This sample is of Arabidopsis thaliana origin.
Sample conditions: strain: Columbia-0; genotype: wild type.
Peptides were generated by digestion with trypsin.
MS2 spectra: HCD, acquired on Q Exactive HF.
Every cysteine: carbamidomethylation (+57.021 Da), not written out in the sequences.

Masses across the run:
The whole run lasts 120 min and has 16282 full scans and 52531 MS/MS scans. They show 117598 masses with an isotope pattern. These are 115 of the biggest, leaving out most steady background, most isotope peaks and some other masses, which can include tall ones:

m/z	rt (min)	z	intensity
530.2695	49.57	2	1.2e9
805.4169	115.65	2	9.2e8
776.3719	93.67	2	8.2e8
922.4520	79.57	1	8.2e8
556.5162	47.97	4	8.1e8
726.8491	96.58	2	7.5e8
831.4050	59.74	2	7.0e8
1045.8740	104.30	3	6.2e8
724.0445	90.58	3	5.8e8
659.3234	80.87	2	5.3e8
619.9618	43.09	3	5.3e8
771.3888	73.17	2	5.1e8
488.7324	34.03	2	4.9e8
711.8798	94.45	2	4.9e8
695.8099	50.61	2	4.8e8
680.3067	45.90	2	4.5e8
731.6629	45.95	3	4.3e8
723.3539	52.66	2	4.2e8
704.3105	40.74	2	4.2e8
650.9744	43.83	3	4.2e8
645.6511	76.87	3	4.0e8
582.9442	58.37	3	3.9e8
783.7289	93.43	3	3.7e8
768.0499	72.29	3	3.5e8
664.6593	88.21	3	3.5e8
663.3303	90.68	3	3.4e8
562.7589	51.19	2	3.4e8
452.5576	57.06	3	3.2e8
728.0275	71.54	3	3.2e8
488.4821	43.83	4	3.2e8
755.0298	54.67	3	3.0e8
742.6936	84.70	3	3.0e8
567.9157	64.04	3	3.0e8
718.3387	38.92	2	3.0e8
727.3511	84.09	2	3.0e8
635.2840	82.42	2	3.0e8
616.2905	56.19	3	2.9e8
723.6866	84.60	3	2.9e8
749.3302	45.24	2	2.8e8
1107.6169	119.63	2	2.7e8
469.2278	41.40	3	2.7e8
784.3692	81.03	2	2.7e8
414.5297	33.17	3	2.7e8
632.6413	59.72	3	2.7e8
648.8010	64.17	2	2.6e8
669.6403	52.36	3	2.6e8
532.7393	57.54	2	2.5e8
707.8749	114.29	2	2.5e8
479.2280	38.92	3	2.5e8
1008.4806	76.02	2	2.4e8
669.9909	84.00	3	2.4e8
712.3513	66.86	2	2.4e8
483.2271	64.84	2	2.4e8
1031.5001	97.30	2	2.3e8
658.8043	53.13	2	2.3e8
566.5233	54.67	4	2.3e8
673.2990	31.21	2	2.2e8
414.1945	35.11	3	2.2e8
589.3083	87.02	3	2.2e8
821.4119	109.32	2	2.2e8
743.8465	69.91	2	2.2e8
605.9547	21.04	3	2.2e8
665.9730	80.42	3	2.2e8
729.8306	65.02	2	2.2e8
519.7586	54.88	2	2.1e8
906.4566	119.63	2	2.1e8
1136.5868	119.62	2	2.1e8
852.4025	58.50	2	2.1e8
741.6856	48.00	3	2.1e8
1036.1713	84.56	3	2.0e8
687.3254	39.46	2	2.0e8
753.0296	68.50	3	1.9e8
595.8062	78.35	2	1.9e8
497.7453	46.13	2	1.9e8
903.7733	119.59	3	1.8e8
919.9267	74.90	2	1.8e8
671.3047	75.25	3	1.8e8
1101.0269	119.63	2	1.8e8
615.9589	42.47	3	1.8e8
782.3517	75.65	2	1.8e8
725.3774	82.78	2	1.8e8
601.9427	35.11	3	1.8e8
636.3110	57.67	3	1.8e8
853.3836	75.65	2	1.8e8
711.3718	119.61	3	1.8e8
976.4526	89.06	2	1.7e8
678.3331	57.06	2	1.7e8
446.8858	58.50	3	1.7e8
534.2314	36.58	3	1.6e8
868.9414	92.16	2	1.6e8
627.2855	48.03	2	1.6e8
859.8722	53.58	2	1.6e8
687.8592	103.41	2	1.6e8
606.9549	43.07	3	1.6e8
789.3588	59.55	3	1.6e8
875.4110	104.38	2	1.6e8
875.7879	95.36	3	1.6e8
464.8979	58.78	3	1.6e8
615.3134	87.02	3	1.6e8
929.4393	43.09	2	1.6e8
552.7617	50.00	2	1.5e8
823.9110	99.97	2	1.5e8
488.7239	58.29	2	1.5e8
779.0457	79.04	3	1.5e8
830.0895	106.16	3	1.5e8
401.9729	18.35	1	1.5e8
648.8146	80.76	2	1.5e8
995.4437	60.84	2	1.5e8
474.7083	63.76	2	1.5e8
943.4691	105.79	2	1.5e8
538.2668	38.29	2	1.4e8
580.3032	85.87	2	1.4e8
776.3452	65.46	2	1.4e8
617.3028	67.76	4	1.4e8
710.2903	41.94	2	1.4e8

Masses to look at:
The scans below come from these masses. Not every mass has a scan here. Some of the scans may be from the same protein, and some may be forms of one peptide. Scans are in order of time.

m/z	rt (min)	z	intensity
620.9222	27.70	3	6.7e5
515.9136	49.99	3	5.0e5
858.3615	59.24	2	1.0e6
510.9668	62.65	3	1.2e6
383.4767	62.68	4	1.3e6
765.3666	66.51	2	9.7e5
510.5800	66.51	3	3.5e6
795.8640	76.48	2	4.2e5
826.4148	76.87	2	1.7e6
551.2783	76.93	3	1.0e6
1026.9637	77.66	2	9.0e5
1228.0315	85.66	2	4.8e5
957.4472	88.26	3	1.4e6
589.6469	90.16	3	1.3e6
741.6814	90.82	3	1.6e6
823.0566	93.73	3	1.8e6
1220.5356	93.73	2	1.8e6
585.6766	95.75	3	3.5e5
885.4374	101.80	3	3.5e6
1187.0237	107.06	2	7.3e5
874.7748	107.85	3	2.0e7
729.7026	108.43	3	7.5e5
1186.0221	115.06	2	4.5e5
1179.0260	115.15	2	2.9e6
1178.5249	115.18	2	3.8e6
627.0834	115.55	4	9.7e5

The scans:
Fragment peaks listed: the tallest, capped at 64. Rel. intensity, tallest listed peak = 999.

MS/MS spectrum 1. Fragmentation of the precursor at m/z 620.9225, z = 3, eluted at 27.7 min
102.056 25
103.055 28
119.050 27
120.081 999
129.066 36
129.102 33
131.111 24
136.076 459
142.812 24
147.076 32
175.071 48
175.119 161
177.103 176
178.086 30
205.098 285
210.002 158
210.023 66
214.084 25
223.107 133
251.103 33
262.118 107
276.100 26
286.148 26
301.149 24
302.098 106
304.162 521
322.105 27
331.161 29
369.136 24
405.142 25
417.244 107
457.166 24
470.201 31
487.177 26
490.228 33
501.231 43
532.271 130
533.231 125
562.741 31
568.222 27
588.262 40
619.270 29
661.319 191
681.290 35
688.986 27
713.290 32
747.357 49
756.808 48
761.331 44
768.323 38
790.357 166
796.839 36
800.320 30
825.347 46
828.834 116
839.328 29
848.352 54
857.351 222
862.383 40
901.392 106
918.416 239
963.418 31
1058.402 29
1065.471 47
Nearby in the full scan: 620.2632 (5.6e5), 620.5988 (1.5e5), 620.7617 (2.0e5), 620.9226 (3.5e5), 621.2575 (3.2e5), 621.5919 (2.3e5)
Ions assigned:
175.12,y(1) +R
304.16,y(2) +E
490.23,y(4) +AD
619.27,y(5) +E
747.36,y(6) +K
562.74,y(9)++ +TEM(+15.99)
713.29,y(12)++ +GED
756.81,y(13)++ +S
800.32,y(14)++ +S
828.83,y(15)++ +G
857.35,y(16)++ +G
205.10,b(2) +FG
262.12,b(3) +G
286.15,y(2)-H2O
681.29,y(12)-CH4SO++
768.32,y(14)-CH4SO++
796.84,y(15)-CH4SO++
825.35,y(16)-CH4SO++
848.35,y(16)-H2O++
177.10,a(2)
302.10,internal-GED
102.06,immonium E
120.08,immonium F
Rank 1: FGGSSGEDTEM(+15.99)KEADER - near certain, 99%
Likely co-fragmented peptide: SSM(+15.99)QEEDLER, charge 2, m/z 620.26; its peaks: b(2) 175.07, b(3) 322.11, y(3) 417.24, y(4) 532.27, y(5) 661.32, y(6) 790.36, y(7) 918.42

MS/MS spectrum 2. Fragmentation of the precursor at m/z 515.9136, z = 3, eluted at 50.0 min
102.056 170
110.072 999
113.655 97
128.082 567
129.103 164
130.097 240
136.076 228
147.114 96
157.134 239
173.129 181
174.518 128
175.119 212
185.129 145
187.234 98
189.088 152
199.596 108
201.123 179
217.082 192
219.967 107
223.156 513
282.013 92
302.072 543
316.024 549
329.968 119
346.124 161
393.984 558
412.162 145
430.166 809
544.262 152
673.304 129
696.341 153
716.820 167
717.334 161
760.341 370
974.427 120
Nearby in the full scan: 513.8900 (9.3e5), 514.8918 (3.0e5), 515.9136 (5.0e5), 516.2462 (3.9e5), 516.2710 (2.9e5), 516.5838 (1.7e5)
Ions assigned:
175.12,y(1) +R
673.30,y(5)
760.34,y(6) +S
974.43,y(8) +DV
544.26,y(9)++ +I
716.82,y(12)++ +SEE
201.12,b(2) +IS
696.34,y(6)-CH4SO
173.13,a(2)
346.12,internal-SEE
102.06,immonium E
110.07,immonium H
Rank 1: ISEEIDVSHVM(+15.99)DR - near certain, 99%

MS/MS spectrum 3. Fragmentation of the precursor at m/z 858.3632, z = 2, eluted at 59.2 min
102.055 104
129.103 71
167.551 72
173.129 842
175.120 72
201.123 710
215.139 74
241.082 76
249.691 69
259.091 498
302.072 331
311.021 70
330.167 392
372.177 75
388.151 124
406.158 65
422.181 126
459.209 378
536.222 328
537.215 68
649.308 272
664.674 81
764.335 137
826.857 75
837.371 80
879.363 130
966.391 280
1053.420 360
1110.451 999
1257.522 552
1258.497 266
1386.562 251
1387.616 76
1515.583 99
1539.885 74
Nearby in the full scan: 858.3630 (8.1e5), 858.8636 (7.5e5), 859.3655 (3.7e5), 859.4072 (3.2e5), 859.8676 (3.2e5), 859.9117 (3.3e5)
Ions assigned:
175.12,y(1) +R
422.18,y(3) +SC
536.22,y(4) +N
649.31,y(5) +I
764.34,y(6) +D
879.36,y(7) +D
966.39,y(8) +S
1053.42,y(9) +S
1110.45,y(10) +G
1257.52,y(11) +F
1386.56,y(12) +E
1515.58,y(13) +E
201.12,b(2) +SL
330.17,b(3) +E
459.21,b(4) +E
837.37,b(8)
173.13,a(2)
241.08,internal-EE-H2O
259.09,internal-EE
372.18,internal-LEE
388.15,internal-EEF-H2O
406.16,internal-EEF
102.06,immonium E
Rank 1: SLEEFGSSDDINSCR - near certain, 99%

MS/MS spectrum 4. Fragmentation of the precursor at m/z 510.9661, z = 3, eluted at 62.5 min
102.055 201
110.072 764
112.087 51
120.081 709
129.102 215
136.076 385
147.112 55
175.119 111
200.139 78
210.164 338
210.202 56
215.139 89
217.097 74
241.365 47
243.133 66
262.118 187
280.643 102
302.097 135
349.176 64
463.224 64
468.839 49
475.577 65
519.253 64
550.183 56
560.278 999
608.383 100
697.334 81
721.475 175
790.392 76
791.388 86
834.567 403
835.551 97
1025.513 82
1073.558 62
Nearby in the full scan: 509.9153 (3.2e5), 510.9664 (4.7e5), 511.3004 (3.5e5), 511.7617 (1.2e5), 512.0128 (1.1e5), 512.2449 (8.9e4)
Ions assigned:
175.12,y(1) +R
463.22,y(4) +NSS
560.28,y(5) +P
280.64,y(5)++
697.33,y(6) +H
349.18,y(6)++
608.38,b(5)
721.48,b(6) +L
834.57,b(7) +L
110.07,immonium H
112.09,immonium R-NH3
Rank 1: RPLLQLLHPNSSR - near certain, 99%

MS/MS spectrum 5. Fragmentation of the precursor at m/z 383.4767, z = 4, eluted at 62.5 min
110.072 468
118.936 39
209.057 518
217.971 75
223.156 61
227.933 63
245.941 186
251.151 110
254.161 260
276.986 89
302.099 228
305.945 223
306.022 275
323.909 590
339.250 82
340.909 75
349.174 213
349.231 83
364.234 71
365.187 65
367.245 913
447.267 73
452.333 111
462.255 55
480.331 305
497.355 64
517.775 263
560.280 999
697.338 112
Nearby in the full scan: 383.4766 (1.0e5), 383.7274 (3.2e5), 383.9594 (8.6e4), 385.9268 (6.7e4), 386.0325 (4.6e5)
The same neutral mass as scan 4, at another charge and at about the same time. Recurring here: that scan's y(5), y(6) and y(6)++.
Ions assigned:
560.28,y(5)
697.34,y(6) +H
349.17,y(6)++
462.26,y(8)++ +LL
254.16,b(2) +RP
367.25,b(3) +L
480.33,b(4) +L
517.78,y(9)-NH3++
349.23,b(3)-H2O
339.25,a(3)
452.33,a(4)
223.16,internal-LH-CO
251.15,internal-LH
364.23,internal-LLH
110.07,immonium H
Rank 1: RPLLQLLHPNSSR - near certain, 99%

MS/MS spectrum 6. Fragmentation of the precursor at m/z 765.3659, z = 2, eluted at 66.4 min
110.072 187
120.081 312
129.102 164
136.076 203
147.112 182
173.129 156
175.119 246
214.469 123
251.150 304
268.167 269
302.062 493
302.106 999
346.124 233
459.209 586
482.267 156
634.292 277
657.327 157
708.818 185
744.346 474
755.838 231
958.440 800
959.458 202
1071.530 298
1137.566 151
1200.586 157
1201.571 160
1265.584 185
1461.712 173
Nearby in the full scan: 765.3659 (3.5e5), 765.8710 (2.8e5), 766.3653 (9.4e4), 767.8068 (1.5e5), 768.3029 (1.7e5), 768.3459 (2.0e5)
Compared with scan 2, the neutral mass is about 16.00 Da lighter. Recurring here: scan 2's y(1). Moved by the same mass, divided by the ion's charge: that scan's y(6) to 744.35, y(8) to 958.44, y(12)++ to 708.82.
Ions assigned:
175.12,y(1) +R
744.35,y(6)
958.44,y(8) +DV
1071.53,y(9) +I
1200.59,y(10) +E
708.82,y(12)++ +SE
459.21,b(4)
173.13,a(2)
346.12,internal-SEE
110.07,immonium H
Rank 1: ISEEIDVSHVMDR - near certain, 99%

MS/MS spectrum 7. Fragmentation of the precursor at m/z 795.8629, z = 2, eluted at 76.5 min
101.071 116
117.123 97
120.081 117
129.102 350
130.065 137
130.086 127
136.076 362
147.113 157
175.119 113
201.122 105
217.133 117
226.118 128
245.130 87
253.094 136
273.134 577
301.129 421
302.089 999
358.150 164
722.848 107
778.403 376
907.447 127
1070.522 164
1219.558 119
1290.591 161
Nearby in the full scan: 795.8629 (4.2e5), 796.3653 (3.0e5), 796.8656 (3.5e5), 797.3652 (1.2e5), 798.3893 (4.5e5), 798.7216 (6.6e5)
Ions assigned:
147.11,y(1) +K
778.40,y(8)
907.45,y(9) +E
1070.52,y(10) +Y
1290.59,y(12) +GY
301.13,b(2) +NW
358.15,b(3) +G
129.10,y(1)-H2O
130.09,y(1)-NH3
273.13,a(2)
120.08,immonium F
136.08,immonium Y
Rank 1: NWGYYEPAAASSFK - very likely, 90%

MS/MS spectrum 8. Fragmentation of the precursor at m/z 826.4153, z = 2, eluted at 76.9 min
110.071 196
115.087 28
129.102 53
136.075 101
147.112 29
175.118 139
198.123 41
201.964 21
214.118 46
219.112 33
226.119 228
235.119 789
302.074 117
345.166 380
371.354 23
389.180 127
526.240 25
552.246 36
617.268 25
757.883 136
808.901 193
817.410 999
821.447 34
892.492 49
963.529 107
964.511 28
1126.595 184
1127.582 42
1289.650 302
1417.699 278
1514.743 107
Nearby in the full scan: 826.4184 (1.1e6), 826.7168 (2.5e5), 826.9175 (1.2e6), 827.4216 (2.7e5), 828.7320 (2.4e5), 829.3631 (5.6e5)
Ions assigned:
175.12,y(1) +R
821.45,y(6)
892.49,y(7) +A
963.53,y(8) +A
1126.60,y(9) +Y
1289.65,y(10) +Y
1417.70,y(11) +Q
1514.74,y(12) +P
757.88,y(12)++
235.12,b(2) +HP
526.24,b(4) +QY
345.17,b(3)-H2O
617.27,b(10)-H2O++
817.41,precursor-H2O++
198.12,internal-PQ-CO
226.12,internal-PQ
389.18,internal-PQY
552.25,internal-PQYY
110.07,immonium H
136.08,immonium Y
Rank 1: HPQYYAAYQELLR - near certain, 99%

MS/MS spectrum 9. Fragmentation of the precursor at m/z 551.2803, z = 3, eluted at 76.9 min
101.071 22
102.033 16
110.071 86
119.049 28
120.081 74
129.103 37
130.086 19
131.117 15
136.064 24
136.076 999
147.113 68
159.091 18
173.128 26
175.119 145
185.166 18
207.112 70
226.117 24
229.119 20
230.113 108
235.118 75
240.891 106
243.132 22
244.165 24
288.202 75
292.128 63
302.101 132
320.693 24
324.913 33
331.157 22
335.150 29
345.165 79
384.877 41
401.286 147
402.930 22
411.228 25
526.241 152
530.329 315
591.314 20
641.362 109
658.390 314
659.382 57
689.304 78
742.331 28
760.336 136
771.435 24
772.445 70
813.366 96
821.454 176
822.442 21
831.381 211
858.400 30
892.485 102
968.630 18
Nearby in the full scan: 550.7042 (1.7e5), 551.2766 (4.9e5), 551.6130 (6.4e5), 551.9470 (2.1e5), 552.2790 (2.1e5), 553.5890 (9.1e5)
Same neutral mass as scan 8, at another charge and at about the same time. Recurring here: that scan's b(2), b(4), y(1), y(6) and y(7).
Ions assigned:
175.12,y(1) +R
288.20,y(2) +L
401.29,y(3) +L
530.33,y(4) +E
658.39,y(5) +Q
821.45,y(6) +Y
411.23,y(6)++
892.49,y(7) +A
235.12,b(2) +HP
526.24,b(4) +QY
689.30,b(5) +Y
760.34,b(6) +A
831.38,b(7) +A
641.36,y(5)-NH3
320.69,y(5)-H2O++
345.17,b(3)-H2O
742.33,b(6)-H2O
813.37,b(7)-H2O
226.12,internal-PQ
243.13,internal-EL
292.13,internal-QY
101.07,immonium Q
110.07,immonium H
136.08,immonium Y
Rank 1: HPQYYAAYQELLR - near certain, 99%

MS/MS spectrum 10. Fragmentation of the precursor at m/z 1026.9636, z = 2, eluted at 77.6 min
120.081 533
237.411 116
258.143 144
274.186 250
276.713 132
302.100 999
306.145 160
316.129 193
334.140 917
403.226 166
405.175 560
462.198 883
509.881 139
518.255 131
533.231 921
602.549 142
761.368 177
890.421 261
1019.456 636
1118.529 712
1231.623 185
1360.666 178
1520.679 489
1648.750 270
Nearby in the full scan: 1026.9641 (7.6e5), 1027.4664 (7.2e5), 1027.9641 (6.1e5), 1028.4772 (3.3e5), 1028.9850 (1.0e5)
Ions assigned:
274.19,y(2) +VR
403.23,y(3) +E
518.26,y(4) +D
761.37,y(6) +KD
890.42,y(7) +E
1019.46,y(8) +E
1118.53,y(9) +V
1231.62,y(10) +I
1360.67,y(11) +E
1520.68,y(12) +C
1648.75,y(14) +GA
334.14,b(3) +(+42.01)-GSF
405.18,b(4) +A
462.20,b(5) +G
533.23,b(6) +A
316.13,b(3)-H2O
306.15,a(3)
258.14,internal-EK
120.08,immonium F
Rank 1: (+42.01)-GSFAGACEIVEEKDDEVR - near certain, 99%

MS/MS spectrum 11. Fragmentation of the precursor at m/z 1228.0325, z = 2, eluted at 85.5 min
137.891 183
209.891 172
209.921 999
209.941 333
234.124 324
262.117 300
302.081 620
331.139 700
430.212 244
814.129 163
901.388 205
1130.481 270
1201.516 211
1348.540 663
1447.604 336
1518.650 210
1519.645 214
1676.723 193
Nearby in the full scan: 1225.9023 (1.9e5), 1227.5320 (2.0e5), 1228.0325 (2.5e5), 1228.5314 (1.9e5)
Ions assigned:
901.39,y(7)
1130.48,y(9) +ND
1201.52,y(10) +A
1348.54,y(11) +M(+15.99)
1447.60,y(12) +V
1518.65,y(13) +A
1676.72,y(15) +SA
262.12,b(2) +NF
331.14,b(3)-H2O
430.21,b(4)-H2O
234.12,a(2)
1519.65,y(13) isotope
Rank 1: NFSVNSESAAVM(+15.99)ANDDTDTFFR selected as M+1 - very likely, 90%

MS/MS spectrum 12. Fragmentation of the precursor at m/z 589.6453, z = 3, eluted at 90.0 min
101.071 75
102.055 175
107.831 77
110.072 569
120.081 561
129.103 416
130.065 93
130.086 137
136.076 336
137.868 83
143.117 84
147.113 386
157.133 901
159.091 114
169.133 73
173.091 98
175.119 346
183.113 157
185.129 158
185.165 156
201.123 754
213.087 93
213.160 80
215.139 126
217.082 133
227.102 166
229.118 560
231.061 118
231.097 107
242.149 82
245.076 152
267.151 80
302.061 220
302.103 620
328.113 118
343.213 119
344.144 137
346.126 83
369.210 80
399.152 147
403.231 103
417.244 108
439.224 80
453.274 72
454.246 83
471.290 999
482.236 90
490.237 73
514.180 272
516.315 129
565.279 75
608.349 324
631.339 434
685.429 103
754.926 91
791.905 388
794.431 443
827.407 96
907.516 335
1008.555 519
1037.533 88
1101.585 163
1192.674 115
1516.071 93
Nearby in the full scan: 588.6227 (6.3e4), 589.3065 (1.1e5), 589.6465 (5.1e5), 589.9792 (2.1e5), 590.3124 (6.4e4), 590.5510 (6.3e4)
Ions assigned:
175.12,y(1) +R
403.23,y(3) +ID
516.32,y(4) +L
631.34,y(5) +D
1101.59,y(9)
791.91,y(14)++
185.13,b(2) +AL
242.15,b(3) +G
1037.53,b(10)
157.13,a(2)
102.06,immonium E
110.07,immonium H
Rank 1: ALGSSHLLEEVDLIDR - very likely, 95%
Likely co-fragmented peptide: IDDETALTLWHPNLK, charge 3, m/z 589.31; its peaks: y(1) 147.11, b(2) 229.12, b(3) 344.14, y(4) 471.29, y(5) 608.35, y(6) 794.43, y(7) 907.52

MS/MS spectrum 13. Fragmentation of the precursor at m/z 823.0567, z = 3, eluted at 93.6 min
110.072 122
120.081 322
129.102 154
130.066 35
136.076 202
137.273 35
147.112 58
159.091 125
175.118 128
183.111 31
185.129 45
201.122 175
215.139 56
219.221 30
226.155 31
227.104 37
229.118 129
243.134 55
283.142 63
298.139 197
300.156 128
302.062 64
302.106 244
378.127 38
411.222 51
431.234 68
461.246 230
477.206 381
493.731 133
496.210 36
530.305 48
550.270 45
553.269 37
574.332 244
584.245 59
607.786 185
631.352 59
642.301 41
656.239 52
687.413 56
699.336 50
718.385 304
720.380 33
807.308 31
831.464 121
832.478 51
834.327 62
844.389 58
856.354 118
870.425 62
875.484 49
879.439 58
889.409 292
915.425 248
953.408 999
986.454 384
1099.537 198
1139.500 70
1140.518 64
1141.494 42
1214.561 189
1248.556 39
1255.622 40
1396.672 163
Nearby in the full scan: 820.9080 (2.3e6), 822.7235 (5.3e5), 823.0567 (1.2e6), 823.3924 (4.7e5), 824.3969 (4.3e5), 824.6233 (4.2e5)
Ions assigned:
147.11,y(1) +K
496.21,y(4) +SM(+15.99)D
656.24,y(5) +C
856.35,y(7) +SL
953.41,y(8) +P
477.21,y(8)++
1139.50,y(10) +SV
844.39,b(7)
915.43,b(8) +A
986.45,b(9) +A
493.73,b(9)++
1099.54,b(10) +L
550.27,b(10)++
1214.56,b(11) +D
607.79,b(11)++
129.10,y(1)-H2O
889.41,y(8)-CH4SO
1396.67,b(13)-H2O
183.11,internal-LS-H2O
185.13,internal-LA
201.12,internal-LS
229.12,internal-DL
300.16,internal-DLA
110.07,immonium H
136.08,immonium Y
Rank 1: YLSHDDLAALDLSVPSLCSM(+15.99)DK selected as M+1 - near certain, 99%

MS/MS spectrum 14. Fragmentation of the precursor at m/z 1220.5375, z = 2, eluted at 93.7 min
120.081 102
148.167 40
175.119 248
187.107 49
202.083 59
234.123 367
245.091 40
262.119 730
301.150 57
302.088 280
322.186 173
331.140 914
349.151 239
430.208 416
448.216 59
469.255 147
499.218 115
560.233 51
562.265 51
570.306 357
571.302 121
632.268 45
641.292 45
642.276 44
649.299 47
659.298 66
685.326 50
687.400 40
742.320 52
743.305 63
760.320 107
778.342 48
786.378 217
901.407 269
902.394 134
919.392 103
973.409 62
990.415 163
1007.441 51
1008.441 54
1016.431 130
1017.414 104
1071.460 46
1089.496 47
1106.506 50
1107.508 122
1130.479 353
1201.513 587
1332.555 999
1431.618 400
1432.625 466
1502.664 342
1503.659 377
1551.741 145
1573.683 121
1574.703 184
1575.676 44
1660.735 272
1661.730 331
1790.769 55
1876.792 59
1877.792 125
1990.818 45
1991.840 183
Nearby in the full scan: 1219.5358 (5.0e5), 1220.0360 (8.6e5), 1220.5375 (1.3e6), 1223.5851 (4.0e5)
Ions assigned:
175.12,y(1) +R
322.19,y(2) +F
469.26,y(3) +F
570.31,y(4) +T
685.33,y(5) +D
786.38,y(6) +T
901.41,y(7) +D
1016.43,y(8) +D
1130.48,y(9) +N
1201.51,y(10) +A
1332.56,y(11) +M
1431.62,y(12) +V
1502.66,y(13) +A
1573.68,y(14) +A
1660.74,y(15) +S
1876.79,y(17) +SE
1990.82,y(18) +N
262.12,b(2) +NF
349.15,b(3) +S
448.22,b(4) +V
562.27,b(5) +N
649.30,b(6) +S
778.34,b(7) +E
1007.44,b(10) +SAA
1106.51,b(11) +V
743.31,y(13)-NH3++
245.09,b(2)-NH3
331.14,b(3)-H2O
430.21,b(4)-H2O
632.27,b(6)-NH3
760.32,b(7)-H2O
919.39,b(9)-NH3
990.42,b(10)-NH3
1089.50,b(11)-NH3
234.12,a(2)
187.11,internal-SV
202.08,internal-NS
301.15,internal-SVN
120.08,immonium F
1008.44,b(10) isotope
1107.51,b(11) isotope
1432.63,y(12) isotope
1503.66,y(13) isotope
1661.73,y(15) isotope
1877.79,y(17) isotope
Rank 1: NFSVNSESAAVMANDDTDTFFR selected as M+2 - near certain, 99%

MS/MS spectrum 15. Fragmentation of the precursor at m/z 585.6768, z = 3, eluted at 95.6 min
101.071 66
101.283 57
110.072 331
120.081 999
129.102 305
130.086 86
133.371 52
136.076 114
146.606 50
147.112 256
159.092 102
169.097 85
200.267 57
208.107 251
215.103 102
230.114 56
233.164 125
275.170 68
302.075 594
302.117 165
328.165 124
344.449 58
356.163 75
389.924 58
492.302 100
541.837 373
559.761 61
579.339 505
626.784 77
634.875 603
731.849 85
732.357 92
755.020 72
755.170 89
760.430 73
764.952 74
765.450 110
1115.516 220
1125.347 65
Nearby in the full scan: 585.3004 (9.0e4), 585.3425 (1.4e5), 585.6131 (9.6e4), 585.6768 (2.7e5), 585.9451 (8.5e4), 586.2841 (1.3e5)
Ions assigned:
147.11,y(1) +K
275.17,y(3) +GA
492.30,y(10)++
541.84,y(11)++ +V
634.88,y(12)++ +W
764.95,y(14)++ +FL
129.10,y(1)-H2O
130.09,y(1)-NH3
208.11,b(2)-H2O
356.16,b(3)-NH3
101.07,a(1)
579.34,precursor-H2O+++
120.08,immonium F
159.09,immonium W
765.45,y(14)++ isotope
Rank 1: QPFLWVVRPGSVLGAK selected as M+1 - very likely, 90%

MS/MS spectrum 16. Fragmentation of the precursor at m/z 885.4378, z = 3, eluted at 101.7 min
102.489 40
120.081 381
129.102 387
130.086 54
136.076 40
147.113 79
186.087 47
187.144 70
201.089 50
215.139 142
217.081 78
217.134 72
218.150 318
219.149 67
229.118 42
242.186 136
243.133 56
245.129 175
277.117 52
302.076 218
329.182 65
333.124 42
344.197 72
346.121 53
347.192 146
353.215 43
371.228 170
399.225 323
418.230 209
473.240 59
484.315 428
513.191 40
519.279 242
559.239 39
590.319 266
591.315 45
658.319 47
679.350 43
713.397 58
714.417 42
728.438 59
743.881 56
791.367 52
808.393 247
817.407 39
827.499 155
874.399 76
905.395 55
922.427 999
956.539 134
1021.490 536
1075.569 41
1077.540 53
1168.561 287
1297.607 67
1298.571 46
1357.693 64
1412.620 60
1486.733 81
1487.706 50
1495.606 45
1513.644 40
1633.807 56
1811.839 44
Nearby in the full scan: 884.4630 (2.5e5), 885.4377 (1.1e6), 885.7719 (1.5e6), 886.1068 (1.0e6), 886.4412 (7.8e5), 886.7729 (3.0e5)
Ions assigned:
147.11,y(1) +K
218.15,y(2) +A
347.19,y(3) +E
418.23,y(4) +A
519.28,y(5) +T
590.32,y(6) +A
808.39,y(7) +W(+31.99)
922.43,y(8) +N
1021.49,y(9) +V
1168.56,y(10) +F
1297.61,y(11) +E
1412.62,y(12) +D
242.19,b(2) +IK
484.32,b(4) +LE
728.44,b(6) +PF
827.50,b(7) +V
956.54,b(8) +E
1357.69,b(12)
679.35,b(12)++
1486.73,b(13) +E
743.88,b(13)++
1633.81,b(14) +F
817.41,b(14)++
129.10,y(1)-H2O
130.09,y(1)-NH3
329.18,y(3)-H2O
791.37,y(7)-NH3
905.40,y(8)-NH3
186.09,internal-GQ
215.14,internal-LE-CO
217.08,internal-TD
217.13,internal-PF-CO
229.12,internal-VE
243.13,internal-LE
245.13,internal-PF
277.12,internal-EF
344.20,internal-PFV
353.22,internal-KLE-H2O
371.23,internal-KLE
473.24,internal-EPFV
658.32,internal-PFVEGQ
120.08,immonium F
Rank 1: IKLEPFVEGQTDEFVNW(+31.99)ATAEAK - very likely, 90%

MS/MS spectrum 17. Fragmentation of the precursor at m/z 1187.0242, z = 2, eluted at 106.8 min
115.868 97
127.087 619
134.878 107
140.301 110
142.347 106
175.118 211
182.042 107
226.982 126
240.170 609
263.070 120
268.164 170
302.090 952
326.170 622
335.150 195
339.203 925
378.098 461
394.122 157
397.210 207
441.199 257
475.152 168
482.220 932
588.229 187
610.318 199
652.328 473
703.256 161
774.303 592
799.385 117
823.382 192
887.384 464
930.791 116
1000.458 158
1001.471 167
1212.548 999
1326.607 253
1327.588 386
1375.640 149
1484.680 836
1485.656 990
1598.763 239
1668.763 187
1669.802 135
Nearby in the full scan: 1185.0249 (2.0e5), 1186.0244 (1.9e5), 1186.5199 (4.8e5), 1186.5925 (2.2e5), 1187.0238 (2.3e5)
Ions assigned:
175.12,y(1) +R
335.15,y(2) +C
482.22,y(3) +F
652.33,y(5) +GI
799.39,y(6) +F
1000.46,y(8) +SN
1212.55,y(10) +PD
1326.61,y(11) +N
1484.68,y(13) +GT
1668.76,y(15) +AL
263.07,b(2) +DM(+15.99)
378.10,b(3) +D
475.15,b(4) +P
588.23,b(5) +L
703.26,b(6) +D
774.30,b(7) +A
887.38,b(8) +L
823.38,b(8)-CH4SO
326.17,internal-DPL
397.21,internal-PLDA
441.20,internal-DPLD
Rank 1: DM(+15.99)DPLDALGTNPDSNFGIFCR selected as M+2 - near certain, 99%

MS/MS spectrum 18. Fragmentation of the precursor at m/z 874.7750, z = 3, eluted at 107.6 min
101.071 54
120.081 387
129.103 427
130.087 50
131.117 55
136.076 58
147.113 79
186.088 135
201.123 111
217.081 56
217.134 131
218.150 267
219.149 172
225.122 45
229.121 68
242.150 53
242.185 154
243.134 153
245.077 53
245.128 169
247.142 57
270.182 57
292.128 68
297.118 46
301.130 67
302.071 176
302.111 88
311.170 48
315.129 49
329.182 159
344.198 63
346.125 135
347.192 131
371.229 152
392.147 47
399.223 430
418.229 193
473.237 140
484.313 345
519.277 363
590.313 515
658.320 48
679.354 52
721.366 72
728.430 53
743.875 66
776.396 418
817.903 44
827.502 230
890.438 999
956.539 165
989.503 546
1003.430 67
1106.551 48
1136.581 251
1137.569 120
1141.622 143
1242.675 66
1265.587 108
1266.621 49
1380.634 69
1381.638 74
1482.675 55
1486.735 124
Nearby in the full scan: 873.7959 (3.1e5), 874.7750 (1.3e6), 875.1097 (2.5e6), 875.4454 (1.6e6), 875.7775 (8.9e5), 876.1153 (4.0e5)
Against scan 16, the neutral mass is about 31.99 Da lighter. The peaks in common include scan 16's b(13), b(13)++, y(1), y(2), y(3), y(4), y(5) and y(6). Moved by the same mass: that scan's y(7) to 776.40, y(8) to 890.44, y(9) to 989.50, y(10) to 1136.58, y(12) to 1380.63.
Ions assigned:
147.11,y(1) +K
218.15,y(2) +A
347.19,y(3) +E
418.23,y(4) +A
519.28,y(5) +T
590.31,y(6) +A
776.40,y(7) +W
890.44,y(8) +N
989.50,y(9) +V
1136.58,y(10) +F
1380.63,y(12) +DE
242.19,b(2) +IK
484.31,b(4) +LE
728.43,b(6) +PF
827.50,b(7) +V
956.54,b(8) +E
1141.62,b(10) +GQ
1242.68,b(11) +T
679.35,b(12)++ +D
1486.74,b(13) +E
743.88,b(13)++
129.10,y(1)-H2O
130.09,y(1)-NH3
201.12,y(2)-NH3
329.18,y(3)-H2O
186.09,internal-GQ
217.08,internal-TD
217.13,internal-PF-CO
219.15,internal-FV-CO
225.12,internal-LE-H2O
229.12,internal-VE
243.13,internal-LE
245.08,internal-DE
245.13,internal-PF
247.14,internal-FV
297.12,internal-EGQ-H2O
301.13,internal-NW
315.13,internal-EGQ
344.20,internal-PFV
346.13,internal-TDE
371.23,internal-KLE
392.15,internal-DEF
473.24,internal-EPFV
658.32,internal-PFVEGQ
101.07,immonium Q
120.08,immonium F
1381.64,y(12) isotope
Rank 1: IKLEPFVEGQTDEFVNWATAEAK - near certain, 99%

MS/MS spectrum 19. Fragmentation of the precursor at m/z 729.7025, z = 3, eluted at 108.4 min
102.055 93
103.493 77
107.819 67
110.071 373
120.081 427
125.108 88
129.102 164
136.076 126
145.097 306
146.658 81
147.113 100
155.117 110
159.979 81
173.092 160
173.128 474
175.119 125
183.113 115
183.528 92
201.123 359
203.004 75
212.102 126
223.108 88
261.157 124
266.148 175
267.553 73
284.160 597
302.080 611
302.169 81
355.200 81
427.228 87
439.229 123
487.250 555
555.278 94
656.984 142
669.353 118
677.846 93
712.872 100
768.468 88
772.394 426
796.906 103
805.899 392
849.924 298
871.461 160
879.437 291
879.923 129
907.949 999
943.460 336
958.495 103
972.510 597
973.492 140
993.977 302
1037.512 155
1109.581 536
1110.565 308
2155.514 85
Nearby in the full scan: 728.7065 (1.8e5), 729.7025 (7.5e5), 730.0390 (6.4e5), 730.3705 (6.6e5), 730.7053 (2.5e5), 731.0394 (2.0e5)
Ions assigned:
175.12,y(1) +R
439.23,y(3) +YT
772.39,y(6) +GYI
871.46,y(7) +V
972.51,y(8) +T
1109.58,y(9) +H
712.87,y(12)++ +AML
805.90,y(14)++ +GE
879.44,y(15)++ +F
907.95,y(16)++ +G
943.46,y(17)++ +A
993.98,y(18)++ +T
1037.51,y(19)++ +S
201.12,b(2) +LS
302.17,b(3) +T
427.23,y(7)-H2O++
796.91,y(14)-H2O++
183.11,b(2)-H2O
284.16,b(3)-H2O
355.20,b(4)-H2O
173.13,a(2)
145.10,internal-TA-CO
173.09,internal-TA
102.06,immonium E
110.07,immonium H
120.08,immonium F
136.08,immonium Y
Rank 1: LSTAGFGEAMLHTVGYIYTR - near certain, 99%

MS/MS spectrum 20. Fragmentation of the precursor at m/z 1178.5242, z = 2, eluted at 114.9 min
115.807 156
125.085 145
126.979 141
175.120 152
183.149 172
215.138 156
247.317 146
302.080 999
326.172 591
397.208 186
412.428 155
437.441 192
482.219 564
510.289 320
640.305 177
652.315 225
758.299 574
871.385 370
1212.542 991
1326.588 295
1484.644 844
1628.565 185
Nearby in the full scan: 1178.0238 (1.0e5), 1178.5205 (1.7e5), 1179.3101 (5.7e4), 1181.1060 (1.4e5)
Ions assigned:
175.12,y(1) +R
482.22,y(3) +FC
652.32,y(5) +GI
1212.54,y(10)
1326.59,y(11) +N
1484.64,y(13) +GT
758.30,b(7)
871.39,b(8) +L
326.17,internal-DPL
397.21,internal-PLDA
510.29,internal-PLDAL
Rank 1: DMDPLDALGTNPDSNFGIFCR selected as M+1 - very likely, 90%

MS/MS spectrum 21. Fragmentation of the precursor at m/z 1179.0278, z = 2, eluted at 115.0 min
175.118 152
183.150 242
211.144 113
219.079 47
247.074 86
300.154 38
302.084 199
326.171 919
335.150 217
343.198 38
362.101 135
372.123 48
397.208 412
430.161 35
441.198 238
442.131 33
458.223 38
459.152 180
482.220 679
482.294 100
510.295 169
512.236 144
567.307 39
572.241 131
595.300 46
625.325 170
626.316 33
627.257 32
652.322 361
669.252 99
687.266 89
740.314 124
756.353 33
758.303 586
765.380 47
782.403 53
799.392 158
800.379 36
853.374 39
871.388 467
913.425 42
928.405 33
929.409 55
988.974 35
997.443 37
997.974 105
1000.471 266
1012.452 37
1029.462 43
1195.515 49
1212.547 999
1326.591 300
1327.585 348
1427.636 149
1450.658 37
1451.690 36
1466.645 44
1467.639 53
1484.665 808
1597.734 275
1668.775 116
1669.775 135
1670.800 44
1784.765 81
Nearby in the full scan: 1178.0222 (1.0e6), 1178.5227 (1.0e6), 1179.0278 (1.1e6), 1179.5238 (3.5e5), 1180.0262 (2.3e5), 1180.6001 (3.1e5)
Ions assigned:
175.12,y(1) +R
335.15,y(2) +C
482.22,y(3) +F
595.30,y(4) +I
652.32,y(5) +G
799.39,y(6) +F
913.43,y(7) +N
1000.47,y(8) +S
1212.55,y(10) +PD
1326.59,y(11) +N
1427.64,y(12) +T
1484.67,y(13) +G
1597.73,y(14) +L
1668.78,y(15) +A
247.07,b(2) +DM
362.10,b(3) +D
459.15,b(4) +P
572.24,b(5) +L
687.27,b(6) +D
758.30,b(7) +A
871.39,b(8) +L
928.41,b(9) +G
1029.46,b(10) +T
1195.52,y(10)-NH3
1466.65,y(13)-H2O
1467.64,y(13)-NH3
988.97,y(18)-NH3++
669.25,b(6)-H2O
853.37,b(8)-H2O
219.08,a(2)
183.15,internal-PL-CO
211.14,internal-PL
300.15,internal-LDA
326.17,internal-DPL
343.20,internal-ALGT
397.21,internal-PLDA
441.20,internal-DPLD
510.30,internal-PLDAL
929.41,b(9) isotope
1327.59,y(11) isotope
1669.78,y(15) isotope
Rank 1: DMDPLDALGTNPDSNFGIFCR selected as M+2 - near certain, 99%

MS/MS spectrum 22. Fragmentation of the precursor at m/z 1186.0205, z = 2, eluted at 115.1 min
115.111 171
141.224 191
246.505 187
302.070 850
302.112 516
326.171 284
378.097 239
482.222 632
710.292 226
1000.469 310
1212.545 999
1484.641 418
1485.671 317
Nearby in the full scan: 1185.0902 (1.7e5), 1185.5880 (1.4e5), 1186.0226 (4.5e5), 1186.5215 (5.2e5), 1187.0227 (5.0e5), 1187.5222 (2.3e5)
Ions assigned:
482.22,y(3) +FCR
1000.47,y(8)
1212.55,y(10) +PD
1484.64,y(13) +GTN
378.10,b(3) +DM(+15.99)D
326.17,internal-DPL
Rank 1: DM(+15.99)DPLDALGTNPDSNFGIFCR - very likely, 90%

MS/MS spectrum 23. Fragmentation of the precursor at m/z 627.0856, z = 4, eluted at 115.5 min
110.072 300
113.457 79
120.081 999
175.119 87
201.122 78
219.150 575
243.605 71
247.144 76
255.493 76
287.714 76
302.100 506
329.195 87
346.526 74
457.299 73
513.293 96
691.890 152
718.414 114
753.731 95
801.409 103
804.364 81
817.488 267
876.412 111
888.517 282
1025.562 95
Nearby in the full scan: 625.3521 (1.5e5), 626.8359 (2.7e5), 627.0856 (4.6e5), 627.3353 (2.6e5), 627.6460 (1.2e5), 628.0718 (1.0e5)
Ions assigned:
175.12,y(1) +R
718.41,y(6)
817.49,y(7) +V
888.52,y(8) +A
1025.56,y(9) +H
513.29,y(9)++
691.89,y(12)++ +PFL
247.14,b(2) +VF
876.41,b(8)-H2O
219.15,a(2)
110.07,immonium H
120.08,immonium F
Rank 1: VFGEFGEKLDPFLHAVVETTIR selected as M+1 - very likely, 90%

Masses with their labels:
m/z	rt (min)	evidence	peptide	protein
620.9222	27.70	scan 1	FGGSSGEDTEM(+15.99)KEADER	HOP3
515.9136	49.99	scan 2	ISEEIDVSHVM(+15.99)DR	hypothetical protein (A0A7G2DZJ8)
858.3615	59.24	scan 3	SLEEFGSSDDINSCR	hypothetical protein (A0A7G2EKY2)
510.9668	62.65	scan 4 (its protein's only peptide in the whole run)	RPLLQLLHPNSSR	APUM24 (rests on one peptide)
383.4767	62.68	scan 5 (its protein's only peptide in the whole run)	RPLLQLLHPNSSR	APUM24 (rests on one peptide)
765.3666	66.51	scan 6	ISEEIDVSHVMDR	hypothetical protein (A0A7G2DZJ8)
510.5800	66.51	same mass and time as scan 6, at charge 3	ISEEIDVSHVMDR	hypothetical protein (A0A7G2DZJ8)
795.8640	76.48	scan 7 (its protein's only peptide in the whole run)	NWGYYEPAAASSFK	BPC1 (rests on one peptide)
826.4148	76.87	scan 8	HPQYYAAYQELLR	hypothetical protein (A0A7G2EKY2)
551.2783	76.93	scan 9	HPQYYAAYQELLR	hypothetical protein (A0A7G2EKY2)
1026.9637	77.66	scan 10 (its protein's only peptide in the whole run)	(+42.01)-GSFAGACEIVEEKDDEVR	KIPK1 (rests on one peptide)
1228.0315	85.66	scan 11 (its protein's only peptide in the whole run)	NFSVNSESAAVM(+15.99)ANDDTDTFFR selected as M+1	Myosin-4 protein (DUF641) (O22146) (rests on one peptide)
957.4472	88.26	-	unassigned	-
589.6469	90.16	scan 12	ALGSSHLLEEVDLIDR	hypothetical protein (A0A7G2DZJ8)
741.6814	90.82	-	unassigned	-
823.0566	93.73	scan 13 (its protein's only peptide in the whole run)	YLSHDDLAALDLSVPSLCSM(+15.99)DK selected as M+1	APUM24 (rests on one peptide)
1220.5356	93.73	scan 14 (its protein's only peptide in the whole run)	NFSVNSESAAVMANDDTDTFFR selected as M+2	Myosin-4 protein (DUF641) (O22146) (rests on one peptide)
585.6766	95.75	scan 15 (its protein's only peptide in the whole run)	QPFLWVVRPGSVLGAK selected as M+1	UGT76C2 (rests on one peptide)
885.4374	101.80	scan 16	IKLEPFVEGQTDEFVNW(+31.99)ATAEAK	hypothetical protein (A0A384LIF6)
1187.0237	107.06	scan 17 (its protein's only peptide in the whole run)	DM(+15.99)DPLDALGTNPDSNFGIFCR selected as M+2	Myosin-4 protein (DUF641) (O22146) (rests on one peptide)
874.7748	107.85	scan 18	IKLEPFVEGQTDEFVNWATAEAK	hypothetical protein (A0A384LIF6)
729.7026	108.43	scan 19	LSTAGFGEAMLHTVGYIYTR	hypothetical protein (A0A384LIF6)
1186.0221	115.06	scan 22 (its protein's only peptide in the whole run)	DM(+15.99)DPLDALGTNPDSNFGIFCR	Myosin-4 protein (DUF641) (O22146) (rests on one peptide)
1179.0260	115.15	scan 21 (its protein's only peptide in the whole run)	DMDPLDALGTNPDSNFGIFCR selected as M+2	Myosin-4 protein (DUF641) (O22146) (rests on one peptide)
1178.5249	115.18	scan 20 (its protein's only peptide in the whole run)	DMDPLDALGTNPDSNFGIFCR selected as M+1	Myosin-4 protein (DUF641) (O22146) (rests on one peptide)
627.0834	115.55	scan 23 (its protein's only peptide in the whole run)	VFGEFGEKLDPFLHAVVETTIR selected as M+1	UGT76C2 (rests on one peptide)

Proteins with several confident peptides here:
- Scans 2, 6 and 12: 2 peptides of hypothetical protein (AT9943_LOCUS3375, A0A7G2DZJ8). These scans cover residues 54-66 and 126-141 of its 764 residues.
- Scans 3, 8 and 9: 2 peptides of hypothetical protein (AT9943_LOCUS10463, A0A7G2EKY2). These scans cover residues 46-58 and 1227-1241 of its 1420 residues.
- Scans 4, 5 and 13: 2 peptides of Pumilio homolog 24 (APUM24, Q9LRZ3). These scans cover residues 395-429 of its 641 residues.
- Scans 11, 14, 17, 20, 21 and 22: 2 peptides of Myosin-4 protein (DUF641) (At2g45260, O22146). These scans cover residues 255-276 and 283-303 of its 425 residues.
- Scans 15 and 23: 2 peptides of UDP-glycosyltransferase 76C2 (UGT76C2, Q9FIA0). These scans cover residues 180-201 and 293-308 of its 450 residues.
- Scans 16, 18 and 19: 2 peptides of hypothetical protein (At4g39150, A0A384LIF6). These scans cover residues 148-170 and 172-191 of its 345 residues.